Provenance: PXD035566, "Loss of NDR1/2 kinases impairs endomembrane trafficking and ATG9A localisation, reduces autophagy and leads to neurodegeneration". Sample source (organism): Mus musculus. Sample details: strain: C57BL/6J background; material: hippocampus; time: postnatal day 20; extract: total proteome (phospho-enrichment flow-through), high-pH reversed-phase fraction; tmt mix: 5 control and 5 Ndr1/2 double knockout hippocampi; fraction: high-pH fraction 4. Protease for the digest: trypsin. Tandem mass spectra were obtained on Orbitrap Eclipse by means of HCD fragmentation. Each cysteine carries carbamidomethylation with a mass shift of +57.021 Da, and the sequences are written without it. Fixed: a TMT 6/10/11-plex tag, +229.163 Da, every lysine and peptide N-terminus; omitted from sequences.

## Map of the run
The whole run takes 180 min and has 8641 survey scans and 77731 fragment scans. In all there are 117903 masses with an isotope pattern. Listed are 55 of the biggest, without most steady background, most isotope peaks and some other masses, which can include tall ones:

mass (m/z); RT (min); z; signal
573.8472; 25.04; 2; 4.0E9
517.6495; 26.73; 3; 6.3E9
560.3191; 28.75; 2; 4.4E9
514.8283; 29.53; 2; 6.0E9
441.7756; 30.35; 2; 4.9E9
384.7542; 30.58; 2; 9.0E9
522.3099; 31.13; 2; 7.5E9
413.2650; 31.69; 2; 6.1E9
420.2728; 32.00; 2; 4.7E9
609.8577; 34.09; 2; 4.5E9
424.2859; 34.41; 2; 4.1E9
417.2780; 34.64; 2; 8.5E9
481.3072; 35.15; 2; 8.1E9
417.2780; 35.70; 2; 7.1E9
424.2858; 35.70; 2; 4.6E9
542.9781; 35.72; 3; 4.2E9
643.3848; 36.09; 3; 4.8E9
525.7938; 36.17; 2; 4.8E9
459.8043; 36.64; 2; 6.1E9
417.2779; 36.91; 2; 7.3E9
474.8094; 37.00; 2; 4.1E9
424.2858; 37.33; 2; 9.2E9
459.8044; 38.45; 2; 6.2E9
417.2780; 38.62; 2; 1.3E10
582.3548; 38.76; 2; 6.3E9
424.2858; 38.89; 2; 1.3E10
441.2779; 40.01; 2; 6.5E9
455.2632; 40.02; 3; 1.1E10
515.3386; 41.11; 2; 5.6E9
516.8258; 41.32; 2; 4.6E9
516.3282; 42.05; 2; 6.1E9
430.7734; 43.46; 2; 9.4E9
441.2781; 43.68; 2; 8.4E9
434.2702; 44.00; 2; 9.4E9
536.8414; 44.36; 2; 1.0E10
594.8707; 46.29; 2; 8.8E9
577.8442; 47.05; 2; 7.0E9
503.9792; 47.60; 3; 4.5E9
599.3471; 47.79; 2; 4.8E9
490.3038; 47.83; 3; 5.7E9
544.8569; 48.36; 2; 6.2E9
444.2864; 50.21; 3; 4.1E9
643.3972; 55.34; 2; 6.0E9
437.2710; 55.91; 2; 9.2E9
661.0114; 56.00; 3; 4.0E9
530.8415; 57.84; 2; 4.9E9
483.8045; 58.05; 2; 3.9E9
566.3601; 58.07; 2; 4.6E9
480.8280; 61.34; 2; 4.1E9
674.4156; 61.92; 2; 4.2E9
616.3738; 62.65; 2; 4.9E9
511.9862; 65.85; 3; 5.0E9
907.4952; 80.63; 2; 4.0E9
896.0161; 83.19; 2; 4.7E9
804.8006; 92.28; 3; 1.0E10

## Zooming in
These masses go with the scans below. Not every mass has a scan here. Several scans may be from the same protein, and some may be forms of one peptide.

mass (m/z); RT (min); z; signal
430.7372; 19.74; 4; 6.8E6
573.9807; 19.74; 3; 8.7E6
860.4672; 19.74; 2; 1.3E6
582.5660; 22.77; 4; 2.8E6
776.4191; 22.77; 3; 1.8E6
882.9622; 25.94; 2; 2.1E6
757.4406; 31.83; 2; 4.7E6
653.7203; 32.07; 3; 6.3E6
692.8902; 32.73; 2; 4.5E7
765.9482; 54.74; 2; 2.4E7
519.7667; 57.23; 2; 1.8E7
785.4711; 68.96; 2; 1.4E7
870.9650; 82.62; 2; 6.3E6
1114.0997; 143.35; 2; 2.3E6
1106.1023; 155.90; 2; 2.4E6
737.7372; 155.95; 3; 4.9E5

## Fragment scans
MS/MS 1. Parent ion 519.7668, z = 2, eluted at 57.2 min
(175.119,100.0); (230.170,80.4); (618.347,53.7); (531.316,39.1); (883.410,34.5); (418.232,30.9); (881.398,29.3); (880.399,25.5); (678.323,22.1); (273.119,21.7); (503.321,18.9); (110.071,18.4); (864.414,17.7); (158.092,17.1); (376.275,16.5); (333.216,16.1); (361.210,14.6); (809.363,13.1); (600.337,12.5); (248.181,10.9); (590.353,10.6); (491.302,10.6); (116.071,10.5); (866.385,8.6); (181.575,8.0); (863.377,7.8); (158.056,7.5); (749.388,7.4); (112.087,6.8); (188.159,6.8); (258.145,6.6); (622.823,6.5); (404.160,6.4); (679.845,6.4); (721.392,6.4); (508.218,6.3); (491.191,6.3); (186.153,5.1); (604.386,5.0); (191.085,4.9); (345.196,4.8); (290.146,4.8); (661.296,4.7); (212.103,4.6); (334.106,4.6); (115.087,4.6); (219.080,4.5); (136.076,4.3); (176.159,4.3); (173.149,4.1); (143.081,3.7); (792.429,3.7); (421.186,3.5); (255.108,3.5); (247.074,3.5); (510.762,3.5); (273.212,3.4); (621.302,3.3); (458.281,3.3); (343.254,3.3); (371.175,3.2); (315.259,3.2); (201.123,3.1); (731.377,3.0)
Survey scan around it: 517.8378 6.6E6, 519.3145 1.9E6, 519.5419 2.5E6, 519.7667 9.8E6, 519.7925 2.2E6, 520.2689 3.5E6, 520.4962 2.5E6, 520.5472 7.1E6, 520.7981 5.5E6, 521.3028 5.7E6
Fragment annotation:
175.119 → y_1
290.146 → y_2
421.186 → y_3
508.218 → y_4
621.302 → y_5
678.323 → y_6
361.210 → b_1
418.232 → b_2
531.316 → b_3
618.347 → b_4
749.388 → b_5
864.414 → b_6
158.092 → y_1-NH3
273.119 → y_2-NH3
404.160 → y_3-NH3
491.191 → y_4-NH3
661.296 → y_6-NH3
600.337 → b_4-H2O
731.377 → b_5-H2O
333.216 → a_1
503.321 → a_3
590.353 → a_4
721.392 → a_5
510.762 → precursor-H2O++
191.085 → internal SM-CO
201.123 → internal LS
219.080 → internal SM
247.074 → internal MD
258.145 → internal GLS
334.106 → internal SMD
112.087 → immonium R-NH3
230.170 → cleaved tag
Interpretation: MGLSMDR
Assignment confidence: almost certain
From: Heterogeneous nuclear ribonucleoprotein M (Hnrnpm, Q9D0E1) (or a close relative)

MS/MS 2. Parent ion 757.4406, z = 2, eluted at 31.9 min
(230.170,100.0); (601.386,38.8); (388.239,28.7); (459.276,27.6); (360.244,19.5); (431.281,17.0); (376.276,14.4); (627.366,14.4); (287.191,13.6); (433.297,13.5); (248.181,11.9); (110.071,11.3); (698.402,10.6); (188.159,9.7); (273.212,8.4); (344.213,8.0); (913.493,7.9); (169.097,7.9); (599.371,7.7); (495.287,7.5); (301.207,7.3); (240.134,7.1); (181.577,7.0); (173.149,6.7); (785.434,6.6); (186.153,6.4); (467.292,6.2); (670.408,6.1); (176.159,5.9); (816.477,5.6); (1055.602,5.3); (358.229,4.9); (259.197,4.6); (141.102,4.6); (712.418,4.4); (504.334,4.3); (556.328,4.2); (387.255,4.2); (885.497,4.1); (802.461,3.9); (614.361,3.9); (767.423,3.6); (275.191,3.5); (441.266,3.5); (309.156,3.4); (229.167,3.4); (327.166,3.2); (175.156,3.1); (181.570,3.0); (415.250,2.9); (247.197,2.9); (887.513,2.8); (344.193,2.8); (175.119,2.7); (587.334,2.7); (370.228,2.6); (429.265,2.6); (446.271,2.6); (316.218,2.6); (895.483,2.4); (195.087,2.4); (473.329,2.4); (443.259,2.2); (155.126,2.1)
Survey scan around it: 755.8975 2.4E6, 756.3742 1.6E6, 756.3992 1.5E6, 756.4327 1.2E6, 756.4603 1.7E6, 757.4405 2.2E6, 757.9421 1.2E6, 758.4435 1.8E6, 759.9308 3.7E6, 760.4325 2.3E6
Fragment annotation:
376.276 → y_1
433.297 → y_2
504.334 → y_3
601.386 → y_4
816.477 → y_6
887.513 → y_7
1055.602 → y_9
287.191 → b_1
388.239 → b_2
459.276 → b_3
556.328 → b_4
627.366 → b_5
698.402 → b_6
785.434 → b_7
913.493 → b_8
712.418 → y_5-NH3
370.228 → b_2-H2O
441.266 → b_3-H2O
767.423 → b_7-H2O
895.483 → b_8-H2O
259.197 → a_1
360.244 → a_2
431.281 → a_3
599.371 → a_5
670.408 → a_6
885.497 → a_8
141.102 → internal AP-CO
169.097 → internal AP
240.134 → internal APA
327.166 → internal PAAS
230.170 → cleaved tag
Interpretation: GTAPAASQPAGK
Assignment confidence: almost certain
From: Protein bassoon (Bsn, O88737)

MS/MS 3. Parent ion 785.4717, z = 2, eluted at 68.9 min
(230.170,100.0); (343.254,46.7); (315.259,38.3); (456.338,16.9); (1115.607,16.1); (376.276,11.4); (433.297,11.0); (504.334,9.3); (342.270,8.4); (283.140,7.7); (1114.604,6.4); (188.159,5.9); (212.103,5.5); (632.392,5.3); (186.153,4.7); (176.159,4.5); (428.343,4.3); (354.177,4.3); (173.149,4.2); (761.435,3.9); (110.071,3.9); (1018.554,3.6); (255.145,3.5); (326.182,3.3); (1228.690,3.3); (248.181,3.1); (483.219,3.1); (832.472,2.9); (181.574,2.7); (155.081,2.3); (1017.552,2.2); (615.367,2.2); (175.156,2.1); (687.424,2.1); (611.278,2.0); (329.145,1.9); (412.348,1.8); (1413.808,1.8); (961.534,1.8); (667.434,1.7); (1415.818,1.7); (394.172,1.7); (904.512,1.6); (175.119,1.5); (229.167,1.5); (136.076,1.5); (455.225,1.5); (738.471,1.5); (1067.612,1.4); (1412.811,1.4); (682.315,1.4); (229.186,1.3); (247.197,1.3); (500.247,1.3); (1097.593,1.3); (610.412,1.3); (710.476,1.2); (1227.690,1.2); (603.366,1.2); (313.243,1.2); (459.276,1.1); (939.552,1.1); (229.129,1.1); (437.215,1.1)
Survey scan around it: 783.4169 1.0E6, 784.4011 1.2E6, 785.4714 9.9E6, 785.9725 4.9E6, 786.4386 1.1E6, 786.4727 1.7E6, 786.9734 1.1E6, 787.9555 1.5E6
Fragment annotation:
376.276 → y_1
433.297 → y_2
504.334 → y_3
632.392 → y_4
761.435 → y_5
832.472 → y_6
1017.552 → y_9
1114.604 → y_10
1227.690 → y_11
343.254 → b_1
456.338 → b_2
610.412 → b_4
667.434 → b_5
738.471 → b_6
615.367 → y_4-NH3
315.259 → a_1
428.343 → a_2
710.476 → a_6
155.081 → internal PG
212.103 → internal PGG
283.140 → internal PGGA
329.145 → internal AEQ
354.177 → internal PGGAA
483.219 → internal PGGAAE
230.170 → cleaved tag
Interpretation: ILPGGAAEQAGK
Assignment confidence: almost certain
From: Protein bassoon (Bsn, O88737)

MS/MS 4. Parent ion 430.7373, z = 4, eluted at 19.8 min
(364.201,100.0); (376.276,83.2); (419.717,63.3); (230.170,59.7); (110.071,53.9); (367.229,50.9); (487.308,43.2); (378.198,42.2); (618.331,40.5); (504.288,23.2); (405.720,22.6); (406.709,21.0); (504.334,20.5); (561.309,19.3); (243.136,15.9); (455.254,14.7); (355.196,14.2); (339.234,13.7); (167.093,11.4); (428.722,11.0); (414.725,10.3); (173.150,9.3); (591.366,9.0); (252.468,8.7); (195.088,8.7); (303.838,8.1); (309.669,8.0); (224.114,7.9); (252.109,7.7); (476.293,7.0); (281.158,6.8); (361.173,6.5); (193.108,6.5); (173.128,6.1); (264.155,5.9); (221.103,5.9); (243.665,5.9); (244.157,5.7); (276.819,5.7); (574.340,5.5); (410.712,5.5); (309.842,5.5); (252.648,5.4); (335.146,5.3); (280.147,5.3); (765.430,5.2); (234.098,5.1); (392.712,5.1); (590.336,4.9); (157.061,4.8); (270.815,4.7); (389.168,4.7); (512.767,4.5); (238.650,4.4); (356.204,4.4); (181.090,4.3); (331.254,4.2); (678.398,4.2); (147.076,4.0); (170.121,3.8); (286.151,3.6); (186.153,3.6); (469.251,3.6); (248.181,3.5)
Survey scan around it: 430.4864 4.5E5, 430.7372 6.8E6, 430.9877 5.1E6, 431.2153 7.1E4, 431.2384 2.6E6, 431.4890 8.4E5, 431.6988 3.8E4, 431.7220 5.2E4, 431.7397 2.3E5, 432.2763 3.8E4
Fragment annotation:
376.276 → y_1
504.334 → y_2
591.366 → y_3
678.398 → y_4
765.430 → y_5
367.229 → b_1
504.288 → b_2
252.648 → b_2++
561.309 → b_3
281.158 → b_3++
618.331 → b_4
309.669 → b_4++
378.198 → b_5++
252.468 → b_5+++
428.722 → b_6++
286.151 → b_6+++
487.308 → y_2-NH3
244.157 → y_2-NH3++
574.340 → y_3-NH3
419.717 → b_6-H2O++
469.251 → b_7-H2O++
512.767 → b_8-H2O++
339.234 → a_1
476.293 → a_2
590.336 → a_4
167.093 → internal HG-CO
195.088 → internal HG
252.109 → internal HGG
361.173 → internal VSSS
389.168 → internal HGGH
110.071 → immonium H
230.170 → cleaved tag
Interpretation: HHGGHTVSSSQK
Assignment confidence: almost certain
From: Protein bassoon (Bsn, O88737)

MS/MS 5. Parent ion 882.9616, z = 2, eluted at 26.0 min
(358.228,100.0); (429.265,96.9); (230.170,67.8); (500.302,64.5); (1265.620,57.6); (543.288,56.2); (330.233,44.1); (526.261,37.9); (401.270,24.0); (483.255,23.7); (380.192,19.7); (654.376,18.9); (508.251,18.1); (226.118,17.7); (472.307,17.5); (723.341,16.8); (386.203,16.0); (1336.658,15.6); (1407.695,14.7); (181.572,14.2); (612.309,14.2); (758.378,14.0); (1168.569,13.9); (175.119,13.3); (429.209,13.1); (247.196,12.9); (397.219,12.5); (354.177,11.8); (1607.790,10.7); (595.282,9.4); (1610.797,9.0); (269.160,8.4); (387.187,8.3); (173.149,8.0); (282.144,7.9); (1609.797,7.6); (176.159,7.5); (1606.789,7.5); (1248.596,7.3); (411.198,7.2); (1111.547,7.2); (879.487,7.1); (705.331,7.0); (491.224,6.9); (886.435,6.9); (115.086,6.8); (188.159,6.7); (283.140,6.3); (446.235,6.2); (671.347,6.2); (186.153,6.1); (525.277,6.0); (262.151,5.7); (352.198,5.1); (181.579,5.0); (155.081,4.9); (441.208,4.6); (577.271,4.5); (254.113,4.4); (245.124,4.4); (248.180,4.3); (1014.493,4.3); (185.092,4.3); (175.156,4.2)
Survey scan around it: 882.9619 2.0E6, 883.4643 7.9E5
Fragment annotation:
175.119 → y_1
262.151 → y_2
446.235 → y_4
543.288 → y_5
671.347 → y_6
758.378 → y_7
886.435 → y_8
1014.493 → y_9
1111.547 → y_10
1168.569 → y_11
1265.620 → y_12
1336.658 → y_13
1407.695 → y_14
358.228 → b_1
429.265 → b_2
500.302 → b_3
654.376 → b_5
879.487 → b_7
245.124 → y_2-NH3
429.209 → y_4-NH3
525.277 → y_5-H2O
526.261 → y_5-NH3
1248.596 → y_12-NH3
330.233 → a_1
401.270 → a_2
472.307 → a_3
155.081 → internal PG
185.092 → internal PS
226.118 → internal PQ
282.144 → internal PPS
283.140 → internal GPQ
354.177 → internal PQQ
380.192 → internal PGPQ
411.198 → internal GPQQ
441.208 → internal PQQS
508.251 → internal PGPQQ
595.282 → internal PGPQQS
230.170 → cleaved tag
Interpretation: QAAPGPQQSQPPSSR
Assignment confidence: almost certain
From: Protein bassoon (Bsn, O88737)

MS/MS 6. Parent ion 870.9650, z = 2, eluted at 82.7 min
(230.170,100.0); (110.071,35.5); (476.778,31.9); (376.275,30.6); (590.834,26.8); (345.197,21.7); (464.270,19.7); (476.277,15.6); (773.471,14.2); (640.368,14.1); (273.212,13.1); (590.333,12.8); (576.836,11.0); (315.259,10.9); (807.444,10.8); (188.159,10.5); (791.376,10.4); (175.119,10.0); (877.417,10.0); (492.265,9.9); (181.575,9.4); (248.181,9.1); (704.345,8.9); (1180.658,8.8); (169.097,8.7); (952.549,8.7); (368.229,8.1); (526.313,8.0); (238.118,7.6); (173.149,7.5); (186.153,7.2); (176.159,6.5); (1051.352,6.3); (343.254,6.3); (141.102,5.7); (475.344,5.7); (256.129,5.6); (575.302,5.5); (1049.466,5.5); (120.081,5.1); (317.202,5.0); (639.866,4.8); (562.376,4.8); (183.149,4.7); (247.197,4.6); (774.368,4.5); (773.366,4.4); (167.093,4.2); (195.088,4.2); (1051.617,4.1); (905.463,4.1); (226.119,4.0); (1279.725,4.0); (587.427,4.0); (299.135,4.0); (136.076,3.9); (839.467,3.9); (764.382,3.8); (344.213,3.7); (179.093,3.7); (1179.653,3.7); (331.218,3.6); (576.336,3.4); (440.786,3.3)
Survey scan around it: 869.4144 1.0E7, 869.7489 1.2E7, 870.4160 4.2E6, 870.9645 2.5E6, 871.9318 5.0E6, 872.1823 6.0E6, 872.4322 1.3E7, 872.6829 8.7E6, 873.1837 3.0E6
Fragment annotation:
376.275 → y_1
475.344 → y_2
562.376 → y_3
773.471 → y_5
345.197 → b_1
492.265 → b_2
575.302 → b_3-CH4SO
704.345 → b_4-CH4SO
791.376 → b_5-CH4SO
317.202 → a_1
464.270 → a_2
120.081 → immonium F
230.170 → cleaved tag
Interpretation: DFM[Oxidation]ESLPNSVK
Assignment confidence: almost certain
From: Nucleosome assembly protein 1-like 5 (Nap1l5, Q9JJF0)
Probably co-isolated: KYSDVEVPASVTGHSFASDGDSGTCSPLR/4 at m/z 871.93, with y_1 175.119, y_8 877.417, b_4 952.549, y_10 1049.466, b_5 1051.617, b_6 1180.658, b_7 1279.725

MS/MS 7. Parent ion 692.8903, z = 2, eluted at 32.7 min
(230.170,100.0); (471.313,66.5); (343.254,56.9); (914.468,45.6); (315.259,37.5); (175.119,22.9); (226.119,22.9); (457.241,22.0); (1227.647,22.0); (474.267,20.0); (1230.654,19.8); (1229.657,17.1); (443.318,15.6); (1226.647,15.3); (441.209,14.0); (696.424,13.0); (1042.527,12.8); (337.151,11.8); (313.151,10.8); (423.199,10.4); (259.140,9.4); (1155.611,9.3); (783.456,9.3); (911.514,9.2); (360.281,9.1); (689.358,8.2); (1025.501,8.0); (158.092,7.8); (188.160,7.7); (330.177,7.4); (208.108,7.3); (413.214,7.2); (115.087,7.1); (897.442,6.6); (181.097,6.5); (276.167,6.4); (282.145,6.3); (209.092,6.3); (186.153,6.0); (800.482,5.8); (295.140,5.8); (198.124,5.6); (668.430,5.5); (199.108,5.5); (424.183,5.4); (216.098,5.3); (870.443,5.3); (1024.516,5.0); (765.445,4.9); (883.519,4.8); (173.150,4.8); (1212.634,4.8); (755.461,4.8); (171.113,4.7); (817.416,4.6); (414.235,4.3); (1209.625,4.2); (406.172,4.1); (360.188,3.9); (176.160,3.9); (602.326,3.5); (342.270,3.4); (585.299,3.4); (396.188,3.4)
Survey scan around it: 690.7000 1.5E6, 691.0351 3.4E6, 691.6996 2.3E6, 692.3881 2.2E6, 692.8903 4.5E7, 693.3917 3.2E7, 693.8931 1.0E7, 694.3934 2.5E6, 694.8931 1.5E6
Fragment annotation:
175.119 → y_1
276.167 → y_2
474.267 → y_4
602.326 → y_5
689.358 → y_6
817.416 → y_7
914.468 → y_8
1042.527 → y_9
343.254 → b_1
471.313 → b_2
696.424 → b_4
783.456 → b_5
911.514 → b_6
158.092 → y_1-NH3
259.140 → y_2-NH3
360.188 → y_3-NH3
457.241 → y_4-NH3
585.299 → y_5-NH3
897.442 → y_8-NH3
1024.516 → y_9-H2O
1025.501 → y_9-NH3
765.445 → b_5-H2O
315.259 → a_1
443.318 → a_2
668.430 → a_4
755.461 → a_5
883.519 → a_6
171.113 → internal PT-CO
181.097 → internal PT-H2O
198.124 → internal QP-CO
199.108 → internal PT
216.098 → internal QS
226.119 → internal QP
295.140 → internal PQS-H2O
313.151 → internal PQS
441.209 → internal QPQS
230.170 → cleaved tag
Interpretation: LQPQSQPTTR
Assignment confidence: almost certain
From: Protein bassoon (Bsn, O88737)

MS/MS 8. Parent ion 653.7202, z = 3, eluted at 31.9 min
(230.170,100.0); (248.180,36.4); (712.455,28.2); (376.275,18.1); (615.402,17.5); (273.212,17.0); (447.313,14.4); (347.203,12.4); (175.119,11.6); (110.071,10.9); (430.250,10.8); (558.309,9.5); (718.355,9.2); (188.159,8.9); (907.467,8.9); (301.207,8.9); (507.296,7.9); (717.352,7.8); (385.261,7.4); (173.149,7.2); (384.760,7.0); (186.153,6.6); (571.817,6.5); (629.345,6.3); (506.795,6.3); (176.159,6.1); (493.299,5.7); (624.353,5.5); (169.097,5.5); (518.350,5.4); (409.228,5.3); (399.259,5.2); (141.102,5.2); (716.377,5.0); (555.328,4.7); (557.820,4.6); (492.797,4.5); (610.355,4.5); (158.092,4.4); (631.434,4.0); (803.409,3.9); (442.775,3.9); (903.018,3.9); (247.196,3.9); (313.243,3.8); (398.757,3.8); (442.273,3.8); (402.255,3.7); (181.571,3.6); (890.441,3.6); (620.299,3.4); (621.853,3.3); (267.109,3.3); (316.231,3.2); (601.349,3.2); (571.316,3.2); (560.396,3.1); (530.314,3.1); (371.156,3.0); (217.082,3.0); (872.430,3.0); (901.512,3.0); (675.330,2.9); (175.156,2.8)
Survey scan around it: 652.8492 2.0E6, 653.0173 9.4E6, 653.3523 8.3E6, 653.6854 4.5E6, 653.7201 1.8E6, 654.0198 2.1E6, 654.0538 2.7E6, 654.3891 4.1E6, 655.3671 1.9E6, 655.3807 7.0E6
Fragment annotation:
376.275 → y_1
447.313 → y_2
518.350 → y_3
615.402 → y_4
712.455 → y_5
301.207 → b_1
430.250 → b_2
558.309 → b_3
629.345 → b_4
716.377 → b_5
803.409 → b_6
890.441 → b_7
624.353 → b_8++
872.430 → b_7-H2O
273.212 → a_1
402.255 → a_2
530.314 → a_3
601.349 → a_4
230.170 → cleaved tag
Interpretation: AEQASSSKPPAAK
Assignment confidence: almost certain
From: Protein bassoon (Bsn, O88737)

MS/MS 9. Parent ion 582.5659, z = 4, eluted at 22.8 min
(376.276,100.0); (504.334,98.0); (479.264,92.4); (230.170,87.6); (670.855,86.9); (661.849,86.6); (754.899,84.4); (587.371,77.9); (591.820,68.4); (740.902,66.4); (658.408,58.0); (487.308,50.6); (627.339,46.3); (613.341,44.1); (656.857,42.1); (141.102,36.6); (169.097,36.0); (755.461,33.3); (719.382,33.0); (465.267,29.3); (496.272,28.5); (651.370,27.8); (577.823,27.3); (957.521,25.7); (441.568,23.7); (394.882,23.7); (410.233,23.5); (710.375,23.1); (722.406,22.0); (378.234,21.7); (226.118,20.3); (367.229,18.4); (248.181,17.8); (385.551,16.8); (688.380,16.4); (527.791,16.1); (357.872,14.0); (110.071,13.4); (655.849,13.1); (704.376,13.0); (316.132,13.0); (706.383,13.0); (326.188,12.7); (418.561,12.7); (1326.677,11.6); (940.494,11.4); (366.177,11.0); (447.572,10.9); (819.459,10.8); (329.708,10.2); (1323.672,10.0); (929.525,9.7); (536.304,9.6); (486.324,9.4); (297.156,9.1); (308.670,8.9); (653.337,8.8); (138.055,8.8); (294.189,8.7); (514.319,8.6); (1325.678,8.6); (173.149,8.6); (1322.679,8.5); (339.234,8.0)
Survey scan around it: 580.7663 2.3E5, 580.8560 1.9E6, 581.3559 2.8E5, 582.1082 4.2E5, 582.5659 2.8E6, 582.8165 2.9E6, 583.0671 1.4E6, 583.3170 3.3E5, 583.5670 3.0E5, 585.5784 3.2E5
Fragment annotation:
376.276 → y_1
504.334 → y_2
651.370 → y_3
326.188 → y_3++
722.406 → y_4
819.459 → y_5
410.233 → y_5++
367.229 → b_1
496.272 → b_2
957.521 → b_6
479.264 → b_6++
527.791 → b_7++
591.820 → b_8++
394.882 → b_8+++
627.339 → b_9++
418.561 → b_9+++
670.855 → b_10++
447.572 → b_10+++
719.382 → b_11++
754.899 → b_12++
486.324 → y_2-H2O
487.308 → y_2-NH3
587.371 → y_3-CH4SO
294.189 → y_3-CH4SO++
658.408 → y_4-CH4SO
755.461 → y_5-CH4SO
378.234 → y_5-CH4SO++
706.383 → b_4-NH3
940.494 → b_6-NH3
1323.672 → b_10-NH3
661.849 → b_10-H2O++
710.375 → b_11-H2O++
339.234 → a_1
929.525 → a_6
141.102 → internal PA-CO
169.097 → internal PA
226.118 → internal PQ
297.156 → internal PQA
316.132 → internal PAM[Oxidation]
110.071 → immonium H
230.170 → cleaved tag
Interpretation: HEARPHPQASPAPAM[Oxidation]QK
Assignment confidence: almost certain
From: Protein bassoon (Bsn, O88737)

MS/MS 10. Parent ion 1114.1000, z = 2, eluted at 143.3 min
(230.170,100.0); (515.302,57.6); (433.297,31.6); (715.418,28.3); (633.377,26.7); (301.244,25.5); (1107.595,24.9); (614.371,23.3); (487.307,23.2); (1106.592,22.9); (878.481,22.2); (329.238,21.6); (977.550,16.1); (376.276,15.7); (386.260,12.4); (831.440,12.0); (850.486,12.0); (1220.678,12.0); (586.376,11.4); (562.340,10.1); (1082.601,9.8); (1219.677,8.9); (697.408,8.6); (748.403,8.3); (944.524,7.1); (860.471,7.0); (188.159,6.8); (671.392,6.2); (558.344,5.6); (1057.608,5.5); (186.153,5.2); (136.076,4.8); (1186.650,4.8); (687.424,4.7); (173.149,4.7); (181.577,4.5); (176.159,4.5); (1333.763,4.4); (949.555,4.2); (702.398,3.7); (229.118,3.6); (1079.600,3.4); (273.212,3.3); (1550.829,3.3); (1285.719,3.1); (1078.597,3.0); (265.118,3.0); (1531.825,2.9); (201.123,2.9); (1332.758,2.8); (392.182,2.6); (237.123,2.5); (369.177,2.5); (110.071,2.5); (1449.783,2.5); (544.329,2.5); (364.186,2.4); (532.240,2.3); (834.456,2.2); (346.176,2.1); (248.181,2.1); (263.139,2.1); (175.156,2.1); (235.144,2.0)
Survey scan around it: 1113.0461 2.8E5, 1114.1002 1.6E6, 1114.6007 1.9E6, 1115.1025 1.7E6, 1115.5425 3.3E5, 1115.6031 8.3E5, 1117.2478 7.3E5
Fragment annotation:
376.276 → y_1
433.297 → y_2
562.340 → y_3
633.377 → y_4
748.403 → y_5
329.238 → b_1
386.260 → b_2
515.302 → b_3
614.371 → b_4
715.418 → b_5
878.481 → b_6
977.550 → b_7
1106.592 → b_8
1219.677 → b_9
1332.758 → b_10
544.329 → y_3-H2O
831.440 → y_6-CH4SO
944.524 → y_7-CH4SO
1057.608 → y_8-CH4SO
1186.650 → y_9-CH4SO
1285.719 → y_10-CH4SO
697.408 → b_5-H2O
860.471 → b_6-H2O
301.244 → a_1
487.307 → a_3
586.376 → a_4
687.424 → a_5
850.486 → a_6
949.555 → a_7
1078.597 → a_8
201.123 → internal VT
229.118 → internal EV
235.144 → internal YV-CO
237.123 → internal TY-CO
263.139 → internal YV
265.118 → internal TY
346.176 → internal VTY-H2O
364.186 → internal VTY
392.182 → internal YVE
136.076 → immonium Y
230.170 → cleaved tag
1079.600 → a_8 13C
1107.595 → b_8 13C
1220.678 → b_9 13C
1333.763 → b_10 13C
Interpretation: VGEVTYVELLM[Oxidation]DAEGK
Assignment confidence: almost certain
From: Heterogeneous nuclear ribonucleoprotein M (Hnrnpm, Q9D0E1)

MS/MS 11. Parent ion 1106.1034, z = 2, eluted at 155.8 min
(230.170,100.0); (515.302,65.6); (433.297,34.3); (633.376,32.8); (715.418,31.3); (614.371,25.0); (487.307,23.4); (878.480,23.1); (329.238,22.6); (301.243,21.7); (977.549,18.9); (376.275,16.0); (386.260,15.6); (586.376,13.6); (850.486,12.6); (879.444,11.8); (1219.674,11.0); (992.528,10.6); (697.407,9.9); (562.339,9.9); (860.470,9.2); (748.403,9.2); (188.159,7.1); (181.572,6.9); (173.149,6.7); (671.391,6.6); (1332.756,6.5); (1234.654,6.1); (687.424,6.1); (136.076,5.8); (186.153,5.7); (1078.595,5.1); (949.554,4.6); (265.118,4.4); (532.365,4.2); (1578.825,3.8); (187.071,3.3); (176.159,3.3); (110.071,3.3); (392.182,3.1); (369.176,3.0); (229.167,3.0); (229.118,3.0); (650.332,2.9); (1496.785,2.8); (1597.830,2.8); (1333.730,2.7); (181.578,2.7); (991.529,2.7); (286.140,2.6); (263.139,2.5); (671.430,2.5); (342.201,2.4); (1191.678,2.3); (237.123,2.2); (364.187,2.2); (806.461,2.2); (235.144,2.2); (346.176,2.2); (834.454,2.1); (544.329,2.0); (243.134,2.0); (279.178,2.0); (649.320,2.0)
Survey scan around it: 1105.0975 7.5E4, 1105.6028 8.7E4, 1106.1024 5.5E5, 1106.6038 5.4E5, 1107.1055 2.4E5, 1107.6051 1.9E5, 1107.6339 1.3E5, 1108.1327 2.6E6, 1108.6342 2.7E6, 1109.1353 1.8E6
Against scan 10, the neutral mass is about 15.99 Da lighter. The peaks in common include scan 10's b_7, b_9, b_10, y_1, y_2, y_3, y_4 and y_5.
Fragment annotation:
376.275 → y_1
433.297 → y_2
562.339 → y_3
633.376 → y_4
748.403 → y_5
879.444 → y_6
992.528 → y_7
1234.654 → y_9
1333.730 → y_10
1496.785 → y_11
1597.830 → y_12
329.238 → b_1
386.260 → b_2
515.302 → b_3
614.371 → b_4
715.418 → b_5
878.480 → b_6
977.549 → b_7
1219.674 → b_9
1332.756 → b_10
1578.825 → b_12
544.329 → y_3-H2O
697.407 → b_5-H2O
860.470 → b_6-H2O
301.243 → a_1
487.307 → a_3
586.376 → a_4
687.424 → a_5
850.486 → a_6
949.554 → a_7
1191.678 → a_9
187.071 → internal GE
229.118 → internal EV
235.144 → internal YV-CO
237.123 → internal TY-CO
243.134 → internal EL
263.139 → internal YV
265.118 → internal TY
286.140 → internal GEV
342.201 → internal VEL
346.176 → internal VTY-H2O
364.187 → internal VTY
392.182 → internal YVE
136.076 → immonium Y
230.170 → cleaved tag
Interpretation: VGEVTYVELLMDAEGK
Assignment confidence: almost certain
From: Heterogeneous nuclear ribonucleoprotein M (Hnrnpm, Q9D0E1)

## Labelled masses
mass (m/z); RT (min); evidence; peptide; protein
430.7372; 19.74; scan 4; HHGGHTVSSSQK; Bsn
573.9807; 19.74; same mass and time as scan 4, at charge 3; HHGGHTVSSSQK; Bsn
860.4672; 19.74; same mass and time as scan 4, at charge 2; HHGGHTVSSSQK; Bsn
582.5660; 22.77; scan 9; HEARPHPQASPAPAM[Oxidation]QK; Bsn
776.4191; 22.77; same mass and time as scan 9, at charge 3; HEARPHPQASPAPAM[Oxidation]QK; Bsn
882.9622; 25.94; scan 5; QAAPGPQQSQPPSSR; Bsn
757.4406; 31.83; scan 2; GTAPAASQPAGK; Bsn
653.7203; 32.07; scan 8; AEQASSSKPPAAK; Bsn
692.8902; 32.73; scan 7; LQPQSQPTTR; Bsn
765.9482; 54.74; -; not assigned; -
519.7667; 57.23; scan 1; MGLSMDR; Hnrnpm (or a close relative)
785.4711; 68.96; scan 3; ILPGGAAEQAGK; Bsn
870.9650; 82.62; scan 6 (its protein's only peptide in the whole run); DFM[Oxidation]ESLPNSVK; Nap1l5 (rests on one peptide)
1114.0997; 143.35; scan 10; VGEVTYVELLM[Oxidation]DAEGK; Hnrnpm
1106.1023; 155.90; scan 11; VGEVTYVELLMDAEGK; Hnrnpm
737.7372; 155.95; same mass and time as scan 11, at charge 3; VGEVTYVELLMDAEGK; Hnrnpm

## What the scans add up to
- Scans 1, 10 and 11: 2 peptides of Heterogeneous nuclear ribonucleoprotein M (Hnrnpm, Q9D0E1). These scans cover residues 94-109 and 524-530 of its 729 residues. 1 of the peptides could also come from a close relative.
- Scans 2, 3, 4, 5, 7, 8 and 9: 7 peptides of Protein bassoon (Bsn, O88737). These scans cover residues 3606-3617, 3686-3702, 3760-3774, 3814-3835, 3854-3866 and 3915-3926 of its 3942 residues.